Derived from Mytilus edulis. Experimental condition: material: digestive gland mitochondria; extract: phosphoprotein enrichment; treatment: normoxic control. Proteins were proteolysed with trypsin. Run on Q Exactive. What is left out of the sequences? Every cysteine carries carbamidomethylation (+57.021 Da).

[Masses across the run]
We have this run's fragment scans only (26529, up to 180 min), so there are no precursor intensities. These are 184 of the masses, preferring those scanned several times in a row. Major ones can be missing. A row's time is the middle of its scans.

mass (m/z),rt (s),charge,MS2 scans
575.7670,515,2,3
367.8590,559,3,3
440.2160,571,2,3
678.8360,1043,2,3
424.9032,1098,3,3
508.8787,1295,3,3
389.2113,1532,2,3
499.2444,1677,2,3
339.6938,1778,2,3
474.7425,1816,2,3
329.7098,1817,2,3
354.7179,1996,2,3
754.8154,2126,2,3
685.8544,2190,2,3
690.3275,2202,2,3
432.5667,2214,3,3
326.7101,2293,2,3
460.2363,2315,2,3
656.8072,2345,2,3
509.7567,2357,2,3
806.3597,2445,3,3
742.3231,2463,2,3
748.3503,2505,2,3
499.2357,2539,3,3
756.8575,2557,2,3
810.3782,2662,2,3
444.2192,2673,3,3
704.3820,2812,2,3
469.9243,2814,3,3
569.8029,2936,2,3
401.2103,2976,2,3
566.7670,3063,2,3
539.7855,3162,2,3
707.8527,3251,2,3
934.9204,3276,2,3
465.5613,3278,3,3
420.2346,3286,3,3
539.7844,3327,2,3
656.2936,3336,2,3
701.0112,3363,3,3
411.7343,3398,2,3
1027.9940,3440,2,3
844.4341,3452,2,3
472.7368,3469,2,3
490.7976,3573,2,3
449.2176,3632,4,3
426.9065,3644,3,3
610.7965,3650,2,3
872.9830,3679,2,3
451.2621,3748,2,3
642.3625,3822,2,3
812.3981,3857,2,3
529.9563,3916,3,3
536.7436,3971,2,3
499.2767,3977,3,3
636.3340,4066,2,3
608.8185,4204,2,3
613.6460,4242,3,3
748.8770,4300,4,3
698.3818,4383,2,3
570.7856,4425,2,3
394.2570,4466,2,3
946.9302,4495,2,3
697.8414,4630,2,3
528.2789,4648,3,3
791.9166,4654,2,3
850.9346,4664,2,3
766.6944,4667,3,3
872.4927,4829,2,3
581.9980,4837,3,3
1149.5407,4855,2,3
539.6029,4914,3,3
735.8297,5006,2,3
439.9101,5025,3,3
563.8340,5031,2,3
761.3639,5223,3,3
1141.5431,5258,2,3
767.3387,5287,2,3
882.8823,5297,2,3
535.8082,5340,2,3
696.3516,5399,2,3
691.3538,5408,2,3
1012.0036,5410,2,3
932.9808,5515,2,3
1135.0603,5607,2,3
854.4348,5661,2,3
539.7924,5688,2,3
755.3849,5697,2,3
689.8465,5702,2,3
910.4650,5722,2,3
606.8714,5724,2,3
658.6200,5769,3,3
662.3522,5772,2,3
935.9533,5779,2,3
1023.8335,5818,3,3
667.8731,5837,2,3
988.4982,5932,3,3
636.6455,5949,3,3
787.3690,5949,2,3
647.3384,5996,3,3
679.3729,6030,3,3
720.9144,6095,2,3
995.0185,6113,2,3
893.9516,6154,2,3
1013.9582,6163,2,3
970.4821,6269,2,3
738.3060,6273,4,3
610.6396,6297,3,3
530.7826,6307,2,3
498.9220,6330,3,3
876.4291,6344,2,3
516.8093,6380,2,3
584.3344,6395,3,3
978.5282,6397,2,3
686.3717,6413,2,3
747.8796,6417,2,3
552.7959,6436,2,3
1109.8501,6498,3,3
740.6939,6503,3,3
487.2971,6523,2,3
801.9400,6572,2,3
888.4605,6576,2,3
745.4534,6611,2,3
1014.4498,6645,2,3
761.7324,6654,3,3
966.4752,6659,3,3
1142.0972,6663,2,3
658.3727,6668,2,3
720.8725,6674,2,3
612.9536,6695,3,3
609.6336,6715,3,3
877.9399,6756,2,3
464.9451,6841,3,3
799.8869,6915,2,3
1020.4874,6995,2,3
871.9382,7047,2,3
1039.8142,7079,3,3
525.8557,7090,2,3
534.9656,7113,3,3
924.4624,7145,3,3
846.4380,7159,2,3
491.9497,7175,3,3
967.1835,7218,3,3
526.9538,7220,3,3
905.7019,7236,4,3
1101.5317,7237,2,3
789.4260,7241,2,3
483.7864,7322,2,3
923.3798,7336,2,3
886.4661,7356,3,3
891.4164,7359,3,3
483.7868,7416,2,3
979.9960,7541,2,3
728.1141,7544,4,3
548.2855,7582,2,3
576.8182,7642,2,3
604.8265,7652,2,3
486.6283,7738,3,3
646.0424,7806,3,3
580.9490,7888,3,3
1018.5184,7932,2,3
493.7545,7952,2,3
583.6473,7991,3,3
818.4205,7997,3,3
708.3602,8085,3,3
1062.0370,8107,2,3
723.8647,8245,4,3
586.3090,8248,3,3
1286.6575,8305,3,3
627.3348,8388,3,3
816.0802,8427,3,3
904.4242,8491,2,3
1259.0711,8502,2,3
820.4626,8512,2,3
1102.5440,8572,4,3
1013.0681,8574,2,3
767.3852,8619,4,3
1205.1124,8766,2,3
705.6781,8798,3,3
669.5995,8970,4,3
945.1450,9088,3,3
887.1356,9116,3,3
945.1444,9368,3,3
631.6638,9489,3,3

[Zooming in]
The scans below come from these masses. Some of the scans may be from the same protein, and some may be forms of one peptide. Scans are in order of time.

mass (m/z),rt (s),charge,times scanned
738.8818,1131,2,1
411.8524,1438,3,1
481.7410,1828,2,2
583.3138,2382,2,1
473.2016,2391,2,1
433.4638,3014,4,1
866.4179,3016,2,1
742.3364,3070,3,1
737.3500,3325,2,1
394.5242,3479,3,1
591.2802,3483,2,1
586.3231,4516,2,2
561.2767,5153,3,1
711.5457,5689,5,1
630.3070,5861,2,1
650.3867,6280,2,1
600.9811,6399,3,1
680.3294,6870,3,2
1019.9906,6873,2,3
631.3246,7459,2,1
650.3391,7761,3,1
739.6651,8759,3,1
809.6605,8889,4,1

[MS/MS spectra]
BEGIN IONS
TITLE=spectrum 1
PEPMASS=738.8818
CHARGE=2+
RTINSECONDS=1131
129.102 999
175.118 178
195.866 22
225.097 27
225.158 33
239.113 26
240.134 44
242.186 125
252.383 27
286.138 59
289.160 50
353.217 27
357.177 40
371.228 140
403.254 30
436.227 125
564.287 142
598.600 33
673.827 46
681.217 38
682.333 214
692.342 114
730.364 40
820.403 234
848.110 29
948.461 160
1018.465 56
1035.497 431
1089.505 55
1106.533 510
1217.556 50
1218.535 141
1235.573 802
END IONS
Peak annotations: 175.118 (y1); 289.160 (y2); 436.227 (y3); 564.287 (y4); 692.342 (y5); 820.403 (y6); 948.461 (y7); 1035.497 (y8); 1106.533 (y9); 1235.573 (y10); 682.333 (y11^2); 242.186 (b2); 371.228 (b3); 1018.465 (y8-17); 1089.505 (y9-17); 1217.556 (y10-18); 1218.535 (y10-17); 673.827 (y11-17^2); 225.158 (b2-17); 353.217 (b3-18); 730.364 (precursor-17^2)
Leading candidate: LKEASQQQQFNR
Certainty: 99%

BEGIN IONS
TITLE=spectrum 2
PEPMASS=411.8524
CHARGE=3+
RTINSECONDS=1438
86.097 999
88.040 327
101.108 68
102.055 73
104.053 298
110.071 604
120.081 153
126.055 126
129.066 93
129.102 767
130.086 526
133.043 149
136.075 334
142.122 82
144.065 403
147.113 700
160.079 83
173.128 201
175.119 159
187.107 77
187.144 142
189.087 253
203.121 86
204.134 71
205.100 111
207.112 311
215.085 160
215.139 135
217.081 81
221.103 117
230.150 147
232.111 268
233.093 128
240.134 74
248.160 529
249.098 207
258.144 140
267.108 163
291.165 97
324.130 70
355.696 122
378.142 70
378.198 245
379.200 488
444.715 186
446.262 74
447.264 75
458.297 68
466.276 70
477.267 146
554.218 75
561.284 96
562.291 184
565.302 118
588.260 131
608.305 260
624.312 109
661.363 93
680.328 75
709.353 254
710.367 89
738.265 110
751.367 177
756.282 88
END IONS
Peak annotations: 147.113 (y1); 248.160 (y2); 379.200 (y3); 565.302 (y5); 680.328 (y6); 751.367 (y7); 444.715 (y8^2); 217.081 (b2); 554.218 (b5); 756.282 (b7); 129.102 (y1-18); 130.086 (y1-17); 230.150 (y2-18); 738.265 (b7-18); 88.040 (a1); 189.087 (a2); 324.130 (internal HAD); 101.108 (K immonium); 102.055 (E immonium); 104.053 (M immonium); 110.071 (H immonium)
Leading candidate: DTEHADSVMTK
Certainty: 99%

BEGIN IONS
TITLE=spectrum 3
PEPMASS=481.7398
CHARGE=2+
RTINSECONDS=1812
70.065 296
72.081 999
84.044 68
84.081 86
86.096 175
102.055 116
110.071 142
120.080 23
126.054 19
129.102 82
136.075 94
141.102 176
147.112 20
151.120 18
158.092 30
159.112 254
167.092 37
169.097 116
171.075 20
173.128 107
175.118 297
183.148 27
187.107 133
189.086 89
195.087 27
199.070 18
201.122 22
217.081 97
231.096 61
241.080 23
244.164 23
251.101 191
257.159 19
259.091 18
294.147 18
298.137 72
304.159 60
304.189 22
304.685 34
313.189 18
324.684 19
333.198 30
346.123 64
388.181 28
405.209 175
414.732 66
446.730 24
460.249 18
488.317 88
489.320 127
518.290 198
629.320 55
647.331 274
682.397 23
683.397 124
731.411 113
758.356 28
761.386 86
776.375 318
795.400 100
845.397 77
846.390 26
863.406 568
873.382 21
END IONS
Peak annotations: 175.118 (y1); 304.159 (y2); 405.209 (y3); 518.290 (y4); 647.331 (y5); 776.375 (y6); 863.406 (y7); 187.107 (b2); 158.092 (y1-17); 388.181 (y3-17); 629.320 (y5-18); 845.397 (y7-18); 169.097 (b2-18); 298.137 (b3-18); 159.112 (a2); 189.086 (internal SE-28); 199.070 (internal SE-18); 217.081 (internal SE); 231.096 (internal TE); 241.080 (internal EE-18); 259.091 (internal EE); 346.123 (internal SEE); 72.081 (V immonium); 84.044 (E-18 immonium); 86.096 (L/I immonium); 102.055 (E immonium)
Leading candidate: VSEELTER
Certainty: 90%

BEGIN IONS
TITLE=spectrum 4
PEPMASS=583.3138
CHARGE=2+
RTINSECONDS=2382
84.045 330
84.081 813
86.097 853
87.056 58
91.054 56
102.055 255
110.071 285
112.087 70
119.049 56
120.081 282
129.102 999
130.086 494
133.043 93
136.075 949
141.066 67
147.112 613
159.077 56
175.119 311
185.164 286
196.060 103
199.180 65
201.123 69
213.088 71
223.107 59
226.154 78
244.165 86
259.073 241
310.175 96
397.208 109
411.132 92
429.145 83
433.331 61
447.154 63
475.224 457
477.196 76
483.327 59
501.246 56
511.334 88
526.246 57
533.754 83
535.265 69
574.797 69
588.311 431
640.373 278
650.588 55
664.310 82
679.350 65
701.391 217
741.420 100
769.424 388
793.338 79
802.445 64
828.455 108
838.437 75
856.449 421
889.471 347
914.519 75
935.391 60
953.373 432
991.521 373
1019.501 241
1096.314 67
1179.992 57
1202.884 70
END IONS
Peak annotations: 147.112 (y1); 310.175 (y2); 397.208 (y3); 526.246 (y4); 511.334 (b4); 640.373 (b5); 769.424 (b6); 856.449 (b7); 1019.501 (b8); 129.102 (y1-18); 130.086 (y1-17); 991.521 (y8-18); 838.437 (b7-18); 741.420 (a6); 828.455 (a7); 574.797 (precursor-17^2); 84.045 (E-18 immonium); 84.081 (K-17 immonium); 86.097 (L/I immonium); 102.055 (E immonium); 112.087 (R-17 immonium); 136.075 (Y immonium)
Leading candidate: RQLLEESYK
Certainty: 99%

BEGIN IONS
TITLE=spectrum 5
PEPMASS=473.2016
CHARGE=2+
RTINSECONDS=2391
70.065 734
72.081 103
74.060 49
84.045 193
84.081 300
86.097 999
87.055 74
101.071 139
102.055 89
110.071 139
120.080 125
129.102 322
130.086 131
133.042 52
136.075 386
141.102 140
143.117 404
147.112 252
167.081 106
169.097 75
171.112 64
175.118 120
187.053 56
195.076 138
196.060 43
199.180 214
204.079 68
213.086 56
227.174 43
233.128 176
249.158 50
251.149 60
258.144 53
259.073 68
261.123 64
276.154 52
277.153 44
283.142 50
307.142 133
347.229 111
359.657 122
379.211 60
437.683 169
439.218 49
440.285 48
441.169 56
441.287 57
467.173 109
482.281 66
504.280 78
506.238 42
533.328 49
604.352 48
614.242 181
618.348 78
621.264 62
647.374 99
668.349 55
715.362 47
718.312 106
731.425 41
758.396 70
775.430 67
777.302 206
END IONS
Peak annotations: 147.112 (y1); 307.142 (y2); 467.173 (y3); 614.242 (y4); 777.302 (y5); 437.683 (y6^2); 169.097 (b2); 129.102 (y1-18); 130.086 (y1-17); 141.102 (a2); 70.065 (P immonium); 84.081 (K-17 immonium); 120.080 (F immonium); 133.042 (C(cam) immonium); 136.075 (Y immonium)
Leading candidate: APYFCCK
Certainty: 99%

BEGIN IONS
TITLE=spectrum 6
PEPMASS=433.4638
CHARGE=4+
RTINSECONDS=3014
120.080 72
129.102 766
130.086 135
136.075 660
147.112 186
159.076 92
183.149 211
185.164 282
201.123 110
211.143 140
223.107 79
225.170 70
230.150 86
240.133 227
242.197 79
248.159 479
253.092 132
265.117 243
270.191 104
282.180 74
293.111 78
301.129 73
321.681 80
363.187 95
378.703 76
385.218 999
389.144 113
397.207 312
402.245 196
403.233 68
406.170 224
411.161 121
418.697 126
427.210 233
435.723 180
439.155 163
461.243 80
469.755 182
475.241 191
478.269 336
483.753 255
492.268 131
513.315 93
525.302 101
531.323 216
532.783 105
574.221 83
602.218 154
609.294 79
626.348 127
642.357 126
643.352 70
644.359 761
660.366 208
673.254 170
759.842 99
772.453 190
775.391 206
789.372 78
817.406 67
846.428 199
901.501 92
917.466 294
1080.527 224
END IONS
Peak annotations: 147.112 (y1); 531.323 (y4); 660.366 (y5); 775.391 (y6); 846.428 (y7); 917.466 (y8); 1080.527 (y9); 609.294 (y10^2); 759.842 (y13^2); 129.102 (y1-18); 130.086 (y1-17); 513.315 (y4-18); 642.357 (y5-18); 321.681 (y5-18^2); 185.164 (a2); 385.218 (internal EVR); 439.155 (internal DADH); 136.075 (Y immonium)
Leading candidate: LVDADHYAADEVREK
Certainty: 99%

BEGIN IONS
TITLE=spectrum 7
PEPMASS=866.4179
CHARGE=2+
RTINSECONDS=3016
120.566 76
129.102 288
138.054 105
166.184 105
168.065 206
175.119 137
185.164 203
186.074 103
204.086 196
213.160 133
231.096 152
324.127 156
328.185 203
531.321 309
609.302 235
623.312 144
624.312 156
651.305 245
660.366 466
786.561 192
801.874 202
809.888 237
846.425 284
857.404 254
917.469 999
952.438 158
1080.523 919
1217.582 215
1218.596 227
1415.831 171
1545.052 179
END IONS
Peak annotations: 531.321 (y4); 660.366 (y5); 846.425 (y7); 917.469 (y8); 1080.523 (y9); 1217.582 (y10); 609.302 (y10^2); 213.160 (b2); 328.185 (b3); 651.305 (b6); 129.102 (y1-18); 185.164 (a2); 623.312 (a6); 857.404 (precursor-17^2); 324.127 (internal ADH); 624.312 (a6 13C)
Leading candidate: LVDADHYAADEVREK via the M+1 peak
Certainty: 99%

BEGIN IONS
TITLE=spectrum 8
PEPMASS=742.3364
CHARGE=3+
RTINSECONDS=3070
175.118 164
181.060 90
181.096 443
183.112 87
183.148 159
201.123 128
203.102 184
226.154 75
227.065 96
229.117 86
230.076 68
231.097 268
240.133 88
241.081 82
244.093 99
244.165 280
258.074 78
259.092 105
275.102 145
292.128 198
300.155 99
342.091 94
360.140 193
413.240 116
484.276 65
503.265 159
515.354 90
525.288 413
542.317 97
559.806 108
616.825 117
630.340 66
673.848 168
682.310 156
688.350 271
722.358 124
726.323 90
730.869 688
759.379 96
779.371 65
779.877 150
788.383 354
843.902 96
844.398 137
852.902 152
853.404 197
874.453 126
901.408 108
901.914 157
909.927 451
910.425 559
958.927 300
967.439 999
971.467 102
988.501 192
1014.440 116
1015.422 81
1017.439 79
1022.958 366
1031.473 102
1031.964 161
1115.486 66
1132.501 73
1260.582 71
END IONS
Peak annotations: no assignments
Leading candidate: no confident match

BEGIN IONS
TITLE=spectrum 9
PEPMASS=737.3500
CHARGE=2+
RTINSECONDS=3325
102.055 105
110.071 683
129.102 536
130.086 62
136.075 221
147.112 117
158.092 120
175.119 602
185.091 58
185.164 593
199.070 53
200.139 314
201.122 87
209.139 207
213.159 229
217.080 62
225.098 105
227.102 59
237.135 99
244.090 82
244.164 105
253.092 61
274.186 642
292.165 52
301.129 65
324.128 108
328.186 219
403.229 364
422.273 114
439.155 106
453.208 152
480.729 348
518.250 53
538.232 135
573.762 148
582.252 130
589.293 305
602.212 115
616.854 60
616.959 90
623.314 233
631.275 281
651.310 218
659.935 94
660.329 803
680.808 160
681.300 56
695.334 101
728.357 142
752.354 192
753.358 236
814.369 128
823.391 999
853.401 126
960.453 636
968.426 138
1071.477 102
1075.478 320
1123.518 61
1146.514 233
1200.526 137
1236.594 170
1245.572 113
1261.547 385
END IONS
Against scan 6, the neutral mass is about 257.14 Da lighter. Moved by the same mass: scan 6's y4 to 274.186 (y2 here), y5 to 403.229 (y3 here), y6 to 518.250 (y4 here), y7 to 589.293 (y5 here), y8 to 660.329 (y6 here).
Peak annotations: 175.119 (y1); 274.186 (y2); 403.229 (y3); 518.250 (y4); 589.293 (y5); 660.329 (y6); 823.391 (y7); 960.453 (y8); 480.729 (y8^2); 1075.478 (y9); 1146.514 (y10); 573.762 (y10^2); 1261.547 (y11); 631.275 (y11^2); 680.808 (y12^2); 213.159 (b2); 328.186 (b3); 651.310 (b6); 814.369 (b7); 1071.477 (b10); 158.092 (y1-17); 185.164 (a2); 623.314 (a6); 225.098 (internal DH-28); 253.092 (internal DH); 301.129 (internal HY); 324.128 (internal ADH); 439.155 (internal DADH); 102.055 (E immonium); 110.071 (H immonium); 136.075 (Y immonium)
Leading candidate: LVDADHYAADEVR
Certainty: 99%

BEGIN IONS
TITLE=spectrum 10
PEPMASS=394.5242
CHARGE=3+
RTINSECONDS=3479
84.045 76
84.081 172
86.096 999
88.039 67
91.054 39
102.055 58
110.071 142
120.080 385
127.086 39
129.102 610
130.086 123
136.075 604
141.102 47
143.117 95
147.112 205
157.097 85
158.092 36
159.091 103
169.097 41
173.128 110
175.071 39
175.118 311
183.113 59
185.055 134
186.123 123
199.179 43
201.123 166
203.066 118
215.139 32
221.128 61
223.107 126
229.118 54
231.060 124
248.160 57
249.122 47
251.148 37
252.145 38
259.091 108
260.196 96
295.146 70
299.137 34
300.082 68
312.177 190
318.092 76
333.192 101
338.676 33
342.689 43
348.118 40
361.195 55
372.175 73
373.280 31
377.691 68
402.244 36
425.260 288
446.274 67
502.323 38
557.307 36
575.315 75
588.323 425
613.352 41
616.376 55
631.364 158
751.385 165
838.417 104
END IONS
Peak annotations: 175.118 (y1); 312.177 (y2); 425.260 (y3); 588.323 (y4); 751.385 (y5); 838.417 (y6); 229.118 (b2); 158.092 (y1-17); 295.146 (y2-17); 201.123 (a2); 175.071 (internal DS-28); 185.055 (internal DS-18); 203.066 (internal DS); 231.060 (internal DD); 251.148 (internal LH); 300.082 (internal DDS-18); 318.092 (internal DDS); 86.096 (L/I immonium); 88.039 (D immonium); 110.071 (H immonium); 136.075 (Y immonium)
Leading candidate: LDDSYYLHR
Certainty: 99%

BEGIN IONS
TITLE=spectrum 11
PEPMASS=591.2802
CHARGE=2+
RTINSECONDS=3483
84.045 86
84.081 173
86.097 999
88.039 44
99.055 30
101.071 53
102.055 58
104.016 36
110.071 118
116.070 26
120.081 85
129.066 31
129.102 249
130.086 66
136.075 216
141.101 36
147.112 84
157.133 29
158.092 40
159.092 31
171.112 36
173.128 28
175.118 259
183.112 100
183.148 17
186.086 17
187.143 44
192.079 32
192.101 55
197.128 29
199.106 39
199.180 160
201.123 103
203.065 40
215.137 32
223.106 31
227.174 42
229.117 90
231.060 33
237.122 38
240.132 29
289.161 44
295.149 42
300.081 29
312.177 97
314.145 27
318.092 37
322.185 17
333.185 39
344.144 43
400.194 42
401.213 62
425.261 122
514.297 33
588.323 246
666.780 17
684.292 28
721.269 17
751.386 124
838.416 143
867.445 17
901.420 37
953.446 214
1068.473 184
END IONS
The same neutral mass as scan 10, at another charge and at about the same time. Recurring here: scan 10's b2, y1, y2, y3, y4, y5 and y6.
Peak annotations: 175.118 (y1); 312.177 (y2); 425.261 (y3); 588.323 (y4); 751.386 (y5); 838.416 (y6); 953.446 (y7); 1068.473 (y8); 229.117 (b2); 344.144 (b3); 158.092 (y1-17); 295.149 (y2-17); 201.123 (a2); 203.065 (internal DS); 231.060 (internal DD); 300.081 (internal DDS-18); 318.092 (internal DDS); 86.097 (L/I immonium); 88.039 (D immonium); 110.071 (H immonium); 136.075 (Y immonium)
Leading candidate: LDDSYYLHR
Certainty: 99%

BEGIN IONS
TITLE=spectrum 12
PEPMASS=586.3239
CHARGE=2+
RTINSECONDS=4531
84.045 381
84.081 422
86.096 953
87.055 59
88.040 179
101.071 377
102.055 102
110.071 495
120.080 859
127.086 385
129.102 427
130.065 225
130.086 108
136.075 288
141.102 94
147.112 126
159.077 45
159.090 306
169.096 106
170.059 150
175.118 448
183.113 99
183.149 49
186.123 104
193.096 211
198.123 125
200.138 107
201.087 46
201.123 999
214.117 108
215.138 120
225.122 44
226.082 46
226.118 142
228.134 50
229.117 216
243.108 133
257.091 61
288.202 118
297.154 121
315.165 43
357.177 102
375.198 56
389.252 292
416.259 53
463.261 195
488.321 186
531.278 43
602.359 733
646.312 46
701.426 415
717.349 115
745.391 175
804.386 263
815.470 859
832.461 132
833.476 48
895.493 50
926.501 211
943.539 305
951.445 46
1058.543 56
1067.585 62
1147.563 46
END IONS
Peak annotations: 175.118 (y1); 288.202 (y2); 389.252 (y3); 488.321 (y4); 602.359 (y5); 701.426 (y6); 815.470 (y7); 943.539 (y8); 229.117 (b2); 357.177 (b3); 926.501 (y8-17); 463.261 (y8-18^2); 88.040 (a1); 201.123 (a2); 186.123 (internal NV-28); 214.117 (internal NV); 215.138 (internal TL); 243.108 (internal QN); 297.154 (internal NVT-18); 315.165 (internal NVT); 84.045 (Q-17 immonium); 86.096 (L/I immonium); 87.055 (N immonium); 101.071 (Q immonium)
Leading candidate: DLQNVNVTLR
Certainty: 99%

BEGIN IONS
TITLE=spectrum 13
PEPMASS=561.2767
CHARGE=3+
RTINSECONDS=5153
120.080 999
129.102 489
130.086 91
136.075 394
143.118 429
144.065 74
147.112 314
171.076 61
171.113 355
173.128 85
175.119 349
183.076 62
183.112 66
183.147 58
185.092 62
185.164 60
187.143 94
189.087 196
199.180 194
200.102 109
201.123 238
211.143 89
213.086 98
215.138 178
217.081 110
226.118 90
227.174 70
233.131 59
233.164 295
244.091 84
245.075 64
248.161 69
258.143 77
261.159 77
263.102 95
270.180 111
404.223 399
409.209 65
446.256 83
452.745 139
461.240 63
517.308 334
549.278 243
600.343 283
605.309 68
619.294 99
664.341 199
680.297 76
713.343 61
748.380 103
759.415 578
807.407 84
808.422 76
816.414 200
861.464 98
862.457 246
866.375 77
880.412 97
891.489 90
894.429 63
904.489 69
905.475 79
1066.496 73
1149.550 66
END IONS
Peak annotations: 175.119 (y1); 404.223 (y3); 517.308 (y4); 664.341 (y5); 880.412 (y7); 1066.496 (y9); 171.113 (b2); 270.180 (b3); 600.343 (y5-64); 816.414 (y7-64); 1149.550 (y10-64); 143.118 (a2); 120.080 (F immonium)
Leading candidate: AVVAQFDASEM[+15.9949]ITQR
Certainty: 99%

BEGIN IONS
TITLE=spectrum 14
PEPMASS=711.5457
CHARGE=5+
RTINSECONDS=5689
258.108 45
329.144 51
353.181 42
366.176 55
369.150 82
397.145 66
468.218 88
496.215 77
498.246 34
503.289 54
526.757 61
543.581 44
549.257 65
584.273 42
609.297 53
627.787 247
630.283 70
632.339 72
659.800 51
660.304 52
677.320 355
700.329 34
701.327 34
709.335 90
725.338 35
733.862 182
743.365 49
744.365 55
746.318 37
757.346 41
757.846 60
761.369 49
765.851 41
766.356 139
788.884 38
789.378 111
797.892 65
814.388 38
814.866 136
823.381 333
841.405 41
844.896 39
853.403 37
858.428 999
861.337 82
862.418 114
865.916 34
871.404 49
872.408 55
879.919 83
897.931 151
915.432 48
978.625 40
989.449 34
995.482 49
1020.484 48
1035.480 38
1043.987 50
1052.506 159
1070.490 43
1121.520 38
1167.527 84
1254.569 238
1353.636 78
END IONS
Peak annotations: 503.289 (y4); 632.339 (y5); 761.369 (y6); 858.428 (y7); 995.482 (y8); 498.246 (y8^2); 1052.506 (y9); 526.757 (y9^2); 1167.527 (y10); 584.273 (y10^2); 1254.569 (y11); 627.787 (y11^2); 1353.636 (y12); 677.320 (y12^2); 733.862 (y13^2); 797.892 (y14^2); 862.418 (y15^2); 897.931 (y16^2); 366.176 (b3); 746.318 (b6); 861.337 (b7); 989.449 (b8); 659.800 (b11^2); 709.335 (b12^2); 766.356 (b13^2); 823.381 (b14^2); 549.257 (b14^3); 879.919 (b15^2); 915.432 (b16^2); 1043.987 (b18^2); 853.403 (b23^3); 743.365 (y6-18); 841.405 (y7-17); 1035.480 (y9-17); 788.884 (y14-18^2); 789.378 (y14-17^2); 1070.490 (b9-18); 700.329 (b12-18^2); 757.346 (b13-18^2); 757.846 (b13-17^2); 814.866 (b14-17^2); 871.404 (b15-17^2); 258.108 (internal EQ); 329.144 (internal AEQ); 397.145 (internal SDGH); 660.304 (b11^2 13C); 744.365 (y6-18 13C)
Leading candidate: DLHNHEDKVTEVNNLAEQLVSDGHPEENTIR via the M+1 peak
Certainty: 99%

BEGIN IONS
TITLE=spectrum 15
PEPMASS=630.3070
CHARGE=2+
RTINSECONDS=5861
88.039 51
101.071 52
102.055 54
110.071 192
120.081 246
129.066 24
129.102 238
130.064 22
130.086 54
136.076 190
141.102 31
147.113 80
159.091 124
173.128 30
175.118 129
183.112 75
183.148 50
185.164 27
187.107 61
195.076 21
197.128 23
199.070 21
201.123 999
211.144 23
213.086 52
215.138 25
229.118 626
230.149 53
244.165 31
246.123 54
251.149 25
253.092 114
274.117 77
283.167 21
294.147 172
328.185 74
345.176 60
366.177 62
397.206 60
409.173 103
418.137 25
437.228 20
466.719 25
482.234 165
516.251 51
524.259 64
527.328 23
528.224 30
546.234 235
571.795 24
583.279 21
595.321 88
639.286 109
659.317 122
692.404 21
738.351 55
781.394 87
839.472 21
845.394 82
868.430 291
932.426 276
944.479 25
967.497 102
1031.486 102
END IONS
Peak annotations: 147.113 (y1); 294.147 (y2); 409.173 (y3); 546.234 (y4); 659.317 (y5); 845.394 (y6); 932.426 (y7); 466.719 (y7^2); 1031.486 (y8); 516.251 (y8^2); 229.118 (b2); 328.185 (b3); 129.102 (y1-18); 130.086 (y1-17); 230.149 (y2-64); 345.176 (y3-64); 482.234 (y4-64); 528.224 (y4-18); 595.321 (y5-64); 781.394 (y6-64); 868.430 (y7-64); 967.497 (y8-64); 397.206 (b4-18); 88.039 (a1); 201.123 (a2); 187.107 (internal VS); 246.123 (internal SW-28); 251.149 (internal IH); 253.092 (internal HD); 274.117 (internal SW); 366.177 (internal IHD); 437.228 (internal WIH); 524.259 (internal SWIH); 110.071 (H immonium); 159.091 (W immonium)
Leading candidate: DLVSWIHDM[+15.9949]K
Certainty: 99%

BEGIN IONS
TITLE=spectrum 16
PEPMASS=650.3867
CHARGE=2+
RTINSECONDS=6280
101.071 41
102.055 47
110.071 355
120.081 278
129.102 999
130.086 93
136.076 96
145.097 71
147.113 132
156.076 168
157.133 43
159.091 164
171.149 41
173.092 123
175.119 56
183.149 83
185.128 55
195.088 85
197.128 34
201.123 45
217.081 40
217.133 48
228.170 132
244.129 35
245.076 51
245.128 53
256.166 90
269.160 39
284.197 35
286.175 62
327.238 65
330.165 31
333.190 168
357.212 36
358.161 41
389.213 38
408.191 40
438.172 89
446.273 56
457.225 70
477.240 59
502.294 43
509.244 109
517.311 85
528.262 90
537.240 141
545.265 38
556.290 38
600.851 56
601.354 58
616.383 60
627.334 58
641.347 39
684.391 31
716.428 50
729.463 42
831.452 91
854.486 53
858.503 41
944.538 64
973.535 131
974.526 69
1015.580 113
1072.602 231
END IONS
Peak annotations: 147.113 (y1); 333.190 (y2); 446.273 (y3); 517.311 (y4); 616.383 (y5); 729.463 (y6); 858.503 (y7); 973.535 (y8); 1072.602 (y9); 600.851 (y10^2); 228.170 (b2); 327.238 (b3); 684.391 (b6); 129.102 (y1-18); 130.086 (y1-17); 284.197 (internal IVA); 358.161 (internal DEI); 457.225 (internal VDEI); 102.055 (E immonium); 159.091 (W immonium); 601.354 (y10^2 13C)
Leading candidate: VKVDEIVALWK
Certainty: 99%
Likely also present: TAIAIDTIINQK (2+, m/z 650.88): 173.092 (b2); 286.175 (b3); 357.212 (b4); 389.213 (y3); 502.294 (y4); 716.428 (y6); 831.452 (y7); 944.538 (y8); 1015.580 (y9)

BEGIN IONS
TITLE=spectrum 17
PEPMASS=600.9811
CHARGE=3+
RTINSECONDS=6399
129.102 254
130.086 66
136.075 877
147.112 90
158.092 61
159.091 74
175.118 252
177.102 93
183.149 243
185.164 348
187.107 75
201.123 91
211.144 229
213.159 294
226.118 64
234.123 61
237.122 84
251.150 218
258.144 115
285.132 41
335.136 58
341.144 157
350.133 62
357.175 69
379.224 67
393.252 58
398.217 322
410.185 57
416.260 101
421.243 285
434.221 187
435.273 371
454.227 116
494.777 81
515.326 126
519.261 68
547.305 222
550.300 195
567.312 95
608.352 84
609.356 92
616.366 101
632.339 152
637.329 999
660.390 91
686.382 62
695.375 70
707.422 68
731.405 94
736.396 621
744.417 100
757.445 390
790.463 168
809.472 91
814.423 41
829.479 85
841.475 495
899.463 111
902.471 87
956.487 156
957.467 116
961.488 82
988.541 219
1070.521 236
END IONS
Peak annotations: 175.118 (y1); 435.273 (y3); 550.300 (y4); 637.329 (y5); 736.396 (y6); 899.463 (y7); 956.487 (y8); 1070.521 (y9); 519.261 (b4); 632.339 (b5); 731.405 (b6); 902.471 (b8); 158.092 (y1-17); 335.136 (internal NGY); 350.133 (internal SDF); 357.175 (internal ENL); 136.075 (Y immonium)
Leading candidate: FKENLVNGYVSDFLR
Certainty: 99%
Likely also present: IHFPLVTYAPIISAEK (3+, m/z 600.34): 147.112 (y1); 251.150 (b2); 398.217 (b3); 434.221 (y4); 547.305 (y5); 608.352 (b5); 660.390 (y6); 707.422 (b6); 757.445 (y7)

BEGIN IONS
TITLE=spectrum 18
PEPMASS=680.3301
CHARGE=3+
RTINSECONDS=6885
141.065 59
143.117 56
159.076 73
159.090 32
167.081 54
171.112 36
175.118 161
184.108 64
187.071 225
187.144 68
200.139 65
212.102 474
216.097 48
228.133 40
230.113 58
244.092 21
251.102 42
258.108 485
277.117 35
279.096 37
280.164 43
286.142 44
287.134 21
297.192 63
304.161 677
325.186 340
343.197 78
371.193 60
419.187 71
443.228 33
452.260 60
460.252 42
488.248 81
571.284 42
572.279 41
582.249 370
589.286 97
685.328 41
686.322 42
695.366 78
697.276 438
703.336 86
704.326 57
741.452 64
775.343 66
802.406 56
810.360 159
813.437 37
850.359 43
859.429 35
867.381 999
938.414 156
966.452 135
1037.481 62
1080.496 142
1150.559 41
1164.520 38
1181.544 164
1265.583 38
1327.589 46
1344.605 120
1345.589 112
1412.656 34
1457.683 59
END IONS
Peak annotations: 175.118 (y1); 304.161 (y2); 419.187 (y3); 582.249 (y4); 697.276 (y5); 810.360 (y6); 867.381 (y7); 966.452 (y8); 1080.496 (y9); 1181.544 (y10); 1344.605 (y11); 1457.683 (y12); 187.071 (b2); 258.108 (b3); 371.193 (b4); 695.366 (b7); 287.134 (y2-17); 850.359 (y7-17); 1164.520 (y10-17); 159.076 (a2); 230.113 (a3); 343.197 (a4); 143.117 (internal GL-28); 171.112 (internal GL); 184.108 (internal PN-28); 200.139 (internal NI-28); 212.102 (internal PN); 216.097 (internal TN); 228.133 (internal NI); 251.102 (internal DY-28); 279.096 (internal DY); 325.186 (internal LPN); 488.248 (internal PNIY); 703.336 (internal PNIYTN)
Leading candidate: ADALPNIYTNVGLDYDER
Certainty: 99%

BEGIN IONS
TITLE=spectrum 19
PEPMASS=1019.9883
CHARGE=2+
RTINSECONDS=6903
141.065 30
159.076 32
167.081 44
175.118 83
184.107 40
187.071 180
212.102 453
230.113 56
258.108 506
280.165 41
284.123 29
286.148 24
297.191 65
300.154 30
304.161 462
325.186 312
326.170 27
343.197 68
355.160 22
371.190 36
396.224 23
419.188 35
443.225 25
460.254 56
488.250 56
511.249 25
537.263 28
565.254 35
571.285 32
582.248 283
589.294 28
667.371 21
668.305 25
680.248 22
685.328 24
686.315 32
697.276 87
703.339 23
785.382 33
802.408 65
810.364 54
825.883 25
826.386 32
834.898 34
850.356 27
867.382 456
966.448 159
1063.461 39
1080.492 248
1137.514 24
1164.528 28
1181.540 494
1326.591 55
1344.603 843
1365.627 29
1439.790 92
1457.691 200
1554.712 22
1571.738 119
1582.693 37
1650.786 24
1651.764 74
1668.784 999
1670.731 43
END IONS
The same neutral mass as scan 18, at another charge and at about the same time. The peaks in common include that scan's y5, y6, y7, y8, y9, y10, y11 and y12.
Peak annotations: 175.118 (y1); 304.161 (y2); 419.188 (y3); 582.248 (y4); 697.276 (y5); 810.364 (y6); 867.382 (y7); 966.448 (y8); 1080.492 (y9); 1181.540 (y10); 1344.603 (y11); 1457.691 (y12); 1571.738 (y13); 1668.784 (y14); 834.898 (y14^2); 187.071 (b2); 258.108 (b3); 371.190 (b4); 286.148 (y2-18); 680.248 (y5-17); 850.356 (y7-17); 1063.461 (y9-17); 1326.591 (y11-18); 1554.712 (y13-17); 1650.786 (y14-18); 1651.764 (y14-17); 825.883 (y14-18^2); 826.386 (y14-17^2); 159.076 (a2); 230.113 (a3); 343.197 (a4); 184.107 (internal PN-28); 212.102 (internal PN); 300.154 (internal DAL); 325.186 (internal LPN); 396.224 (internal ALPN); 488.250 (internal PNIY); 589.294 (internal PNIYT); 703.339 (internal PNIYTN)
Leading candidate: ADALPNIYTNVGLDYDER
Certainty: 99%

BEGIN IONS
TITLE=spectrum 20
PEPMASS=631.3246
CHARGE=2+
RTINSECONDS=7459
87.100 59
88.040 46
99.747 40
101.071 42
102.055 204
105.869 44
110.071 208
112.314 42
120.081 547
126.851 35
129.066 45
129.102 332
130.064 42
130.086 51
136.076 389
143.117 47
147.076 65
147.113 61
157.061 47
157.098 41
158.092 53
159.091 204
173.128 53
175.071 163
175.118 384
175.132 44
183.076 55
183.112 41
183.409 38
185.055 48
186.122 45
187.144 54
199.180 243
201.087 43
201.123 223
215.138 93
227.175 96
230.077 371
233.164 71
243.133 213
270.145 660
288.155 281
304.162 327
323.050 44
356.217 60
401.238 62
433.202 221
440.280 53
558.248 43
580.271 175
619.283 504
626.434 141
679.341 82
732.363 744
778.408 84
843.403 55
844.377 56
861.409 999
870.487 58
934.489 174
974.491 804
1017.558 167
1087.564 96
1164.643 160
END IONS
Peak annotations: 175.118 (y1); 304.162 (y2); 433.202 (y3); 619.283 (y4); 732.363 (y5); 861.409 (y6); 974.491 (y7); 175.071 (b2); 288.155 (b3); 401.238 (b4); 158.092 (y1-17); 843.403 (y6-18); 844.377 (y6-17); 157.061 (b2-18); 270.145 (b3-18); 147.076 (a2); 173.128 (internal SL-28); 183.112 (internal SL-18); 199.180 (internal LL-28); 201.123 (internal SL); 215.138 (internal LE-28); 227.175 (internal LL); 243.133 (internal LE); 356.217 (internal LLE); 102.055 (E immonium); 159.091 (W immonium)
Leading candidate: SSLLELWEER
Certainty: 99%

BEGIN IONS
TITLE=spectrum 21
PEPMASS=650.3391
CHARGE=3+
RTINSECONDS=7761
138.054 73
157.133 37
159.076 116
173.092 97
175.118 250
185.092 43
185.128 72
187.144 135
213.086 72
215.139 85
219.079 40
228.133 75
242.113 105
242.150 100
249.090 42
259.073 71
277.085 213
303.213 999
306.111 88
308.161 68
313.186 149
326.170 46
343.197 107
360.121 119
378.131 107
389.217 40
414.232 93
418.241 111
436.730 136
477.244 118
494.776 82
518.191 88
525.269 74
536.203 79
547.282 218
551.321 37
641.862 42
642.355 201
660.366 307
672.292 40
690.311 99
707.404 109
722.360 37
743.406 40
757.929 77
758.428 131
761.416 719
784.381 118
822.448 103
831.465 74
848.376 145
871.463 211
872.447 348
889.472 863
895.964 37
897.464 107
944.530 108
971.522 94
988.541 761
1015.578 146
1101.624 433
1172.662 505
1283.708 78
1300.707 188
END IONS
Peak annotations: 175.118 (y1); 303.213 (y2); 418.241 (y3); 547.282 (y4); 660.366 (y5); 761.416 (y6); 889.472 (y7); 988.541 (y8); 494.776 (y8^2); 1101.624 (y9); 551.321 (y9^2); 1172.662 (y10); 1300.707 (y11); 707.404 (y12^2); 757.929 (y13^2); 822.448 (y14^2); 895.964 (y15^2); 159.076 (b2); 306.111 (b3); 536.203 (b5); 848.376 (b8); 642.355 (y5-18); 743.406 (y6-18); 871.463 (y7-18); 872.447 (y7-17); 436.730 (y7-17^2); 971.522 (y8-17); 641.862 (y11-18^2); 242.113 (b3-64); 518.191 (b5-18); 784.381 (b8-64); 897.464 (b9-64); 157.133 (internal AL-28); 185.128 (internal AL); 187.144 (internal TL-28); 215.139 (internal TL); 219.079 (internal AM[+15.9949]); 228.133 (internal VQ); 242.150 (internal LQ); 249.090 (internal M[+15.9949]E-28); 259.073 (internal M[+15.9949]E-18); 277.085 (internal M[+15.9949]E); 313.186 (internal LQA); 343.197 (internal TLQ); 360.121 (internal M[+15.9949]ET-18); 378.131 (internal M[+15.9949]ET); 414.232 (internal TLQA); 758.428 (y13^2 13C)
Leading candidate: SAM[+15.9949]ETLQALVQTLEDKR
Certainty: 99%

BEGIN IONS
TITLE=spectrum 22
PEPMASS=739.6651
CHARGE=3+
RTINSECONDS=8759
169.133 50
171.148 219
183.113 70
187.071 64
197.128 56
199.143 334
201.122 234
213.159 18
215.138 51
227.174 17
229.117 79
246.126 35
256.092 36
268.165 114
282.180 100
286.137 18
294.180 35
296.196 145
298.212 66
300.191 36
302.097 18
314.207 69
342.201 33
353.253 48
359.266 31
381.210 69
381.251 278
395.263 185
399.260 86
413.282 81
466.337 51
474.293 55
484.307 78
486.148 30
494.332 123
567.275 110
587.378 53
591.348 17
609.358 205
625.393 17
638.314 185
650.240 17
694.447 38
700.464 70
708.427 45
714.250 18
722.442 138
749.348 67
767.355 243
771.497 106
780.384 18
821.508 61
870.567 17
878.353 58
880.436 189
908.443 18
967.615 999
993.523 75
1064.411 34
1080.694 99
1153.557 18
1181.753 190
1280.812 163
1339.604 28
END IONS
Peak annotations: 294.180 (y2); 381.210 (y3); 567.275 (y5); 638.314 (y6); 767.355 (y7); 880.436 (y8); 993.523 (y9); 1153.557 (y10); 1339.604 (y12); 229.117 (b2); 286.137 (b3); 878.353 (b8); 1064.411 (b10); 749.348 (y7-18); 714.250 (b7-17); 201.122 (a2); 302.097 (internal GED)
Leading candidate: DLGEDSNFGECLIEAGESFK
Certainty: 90%

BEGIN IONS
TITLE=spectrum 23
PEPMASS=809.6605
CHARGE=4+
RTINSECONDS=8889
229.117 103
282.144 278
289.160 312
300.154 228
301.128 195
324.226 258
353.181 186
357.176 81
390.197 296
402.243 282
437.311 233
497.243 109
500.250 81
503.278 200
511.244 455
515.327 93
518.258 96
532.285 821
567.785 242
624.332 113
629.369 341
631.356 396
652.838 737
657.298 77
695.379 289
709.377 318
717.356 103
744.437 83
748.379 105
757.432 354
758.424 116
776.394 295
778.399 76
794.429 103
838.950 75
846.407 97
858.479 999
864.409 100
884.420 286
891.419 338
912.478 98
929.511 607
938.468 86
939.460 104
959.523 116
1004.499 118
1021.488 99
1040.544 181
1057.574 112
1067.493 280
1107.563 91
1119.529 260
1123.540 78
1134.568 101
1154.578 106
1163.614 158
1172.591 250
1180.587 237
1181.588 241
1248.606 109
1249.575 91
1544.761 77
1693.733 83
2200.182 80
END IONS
Peak annotations: 390.197 (y3); 503.278 (y4); 776.394 (y6); 891.419 (y7); 1004.499 (y8); 1119.529 (y9); 1107.563 (y20^2); 301.128 (b2); 657.298 (b5); 884.420 (b7); 1021.488 (b8); 511.244 (b8^2); 1134.568 (b9); 567.785 (b9^2); 624.332 (b10^2); 652.838 (b11^2); 709.377 (b12^2); 794.429 (b14^2); 1172.591 (b21^2); 1544.761 (b27^2); 357.176 (internal LDQ)
Leading candidate: HYLDQLNHILGILGSPSQEDLDCIINEK via the M+1 peak
Certainty: 99%

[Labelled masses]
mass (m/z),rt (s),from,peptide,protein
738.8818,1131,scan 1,LKEASQQQQFNR,SPTA (A0A8S3VPY6)
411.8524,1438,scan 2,DTEHADSVMTK,SPTA (A0A8S3VPY6)
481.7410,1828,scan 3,VSEELTER,Prohibitin (A0A8S3U687)
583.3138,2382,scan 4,RQLLEESYK,SPTA (A0A8S3VPY6)
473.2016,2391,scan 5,APYFCCK,Tetraspanin (A0A8S3T9A2)
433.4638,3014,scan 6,LVDADHYAADEVREK,SPTA (A0A8S3VPY6)
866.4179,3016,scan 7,LVDADHYAADEVREK via the M+1 peak,SPTA (A0A8S3VPY6)
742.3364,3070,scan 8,unassigned,-
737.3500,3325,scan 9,LVDADHYAADEVR,SPTA (A0A8S3VPY6)
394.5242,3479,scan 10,LDDSYYLHR,SPTA (A0A8S3VPY6)
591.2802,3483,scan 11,LDDSYYLHR,SPTA (A0A8S3VPY6)
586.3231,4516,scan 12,DLQNVNVTLR,Prohibitin (A0A8S3U687)
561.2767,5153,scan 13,AVVAQFDASEM[+15.9949]ITQR,Prohibitin (A0A8S3U687)
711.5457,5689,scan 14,DLHNHEDKVTEVNNLAEQLVSDGHPEENTIR via the M+1 peak,SPTA (A0A8S3VPY6)
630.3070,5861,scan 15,DLVSWIHDM[+15.9949]K,SPTA (A0A8S3VPY6)
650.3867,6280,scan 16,VKVDEIVALWK,SPTA (A0A8S3VPY6)
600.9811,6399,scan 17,FKENLVNGYVSDFLR,Tetraspanin (A0A8S3T9A2)
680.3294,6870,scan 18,ADALPNIYTNVGLDYDER,Prohibitin (A0A8S3U687)
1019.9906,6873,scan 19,ADALPNIYTNVGLDYDER,Prohibitin (A0A8S3U687)
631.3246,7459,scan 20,SSLLELWEER,SPTA (A0A8S3VPY6)
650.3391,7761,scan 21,SAM[+15.9949]ETLQALVQTLEDKR,SH3GL (A0A8S3STT7)
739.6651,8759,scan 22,DLGEDSNFGECLIEAGESFK,SH3GL (A0A8S3STT7)
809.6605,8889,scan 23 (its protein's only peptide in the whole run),HYLDQLNHILGILGSPSQEDLDCIINEK via the M+1 peak,mitogen-activated protein kinase (A0A8S3S6B0) (rests on one peptide)

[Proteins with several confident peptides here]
- Scans 1, 2, 4, 6, 7, 9, 10, 11, 14, 15, 16 and 20: 10 peptides of SPTA (MEDL_68691, A0A8S3VPY6). These scans cover residues 231-261, 391-399, 406-415, 461-475, 484-493, 509-519, 600-608, 685-695 and 708-719 of its 1793 residues.
- Scans 3, 12, 13, 18 and 19: 4 peptides of Prohibitin (MEDL_50108, A0A8S3U687). These scans cover residues 82-91, 98-115, 127-141 and 148-155 of its 255 residues.
- Scans 5 and 17: 2 peptides of Tetraspanin (MEDL_42970, A0A8S3T9A2). These scans cover residues 39-53 and 197-203 of its 250 residues.
- Scans 21 and 22: 2 peptides of SH3GL (MEDL_37061, A0A8S3STT7). These scans cover residues 103-122 and 238-254 of its 371 residues.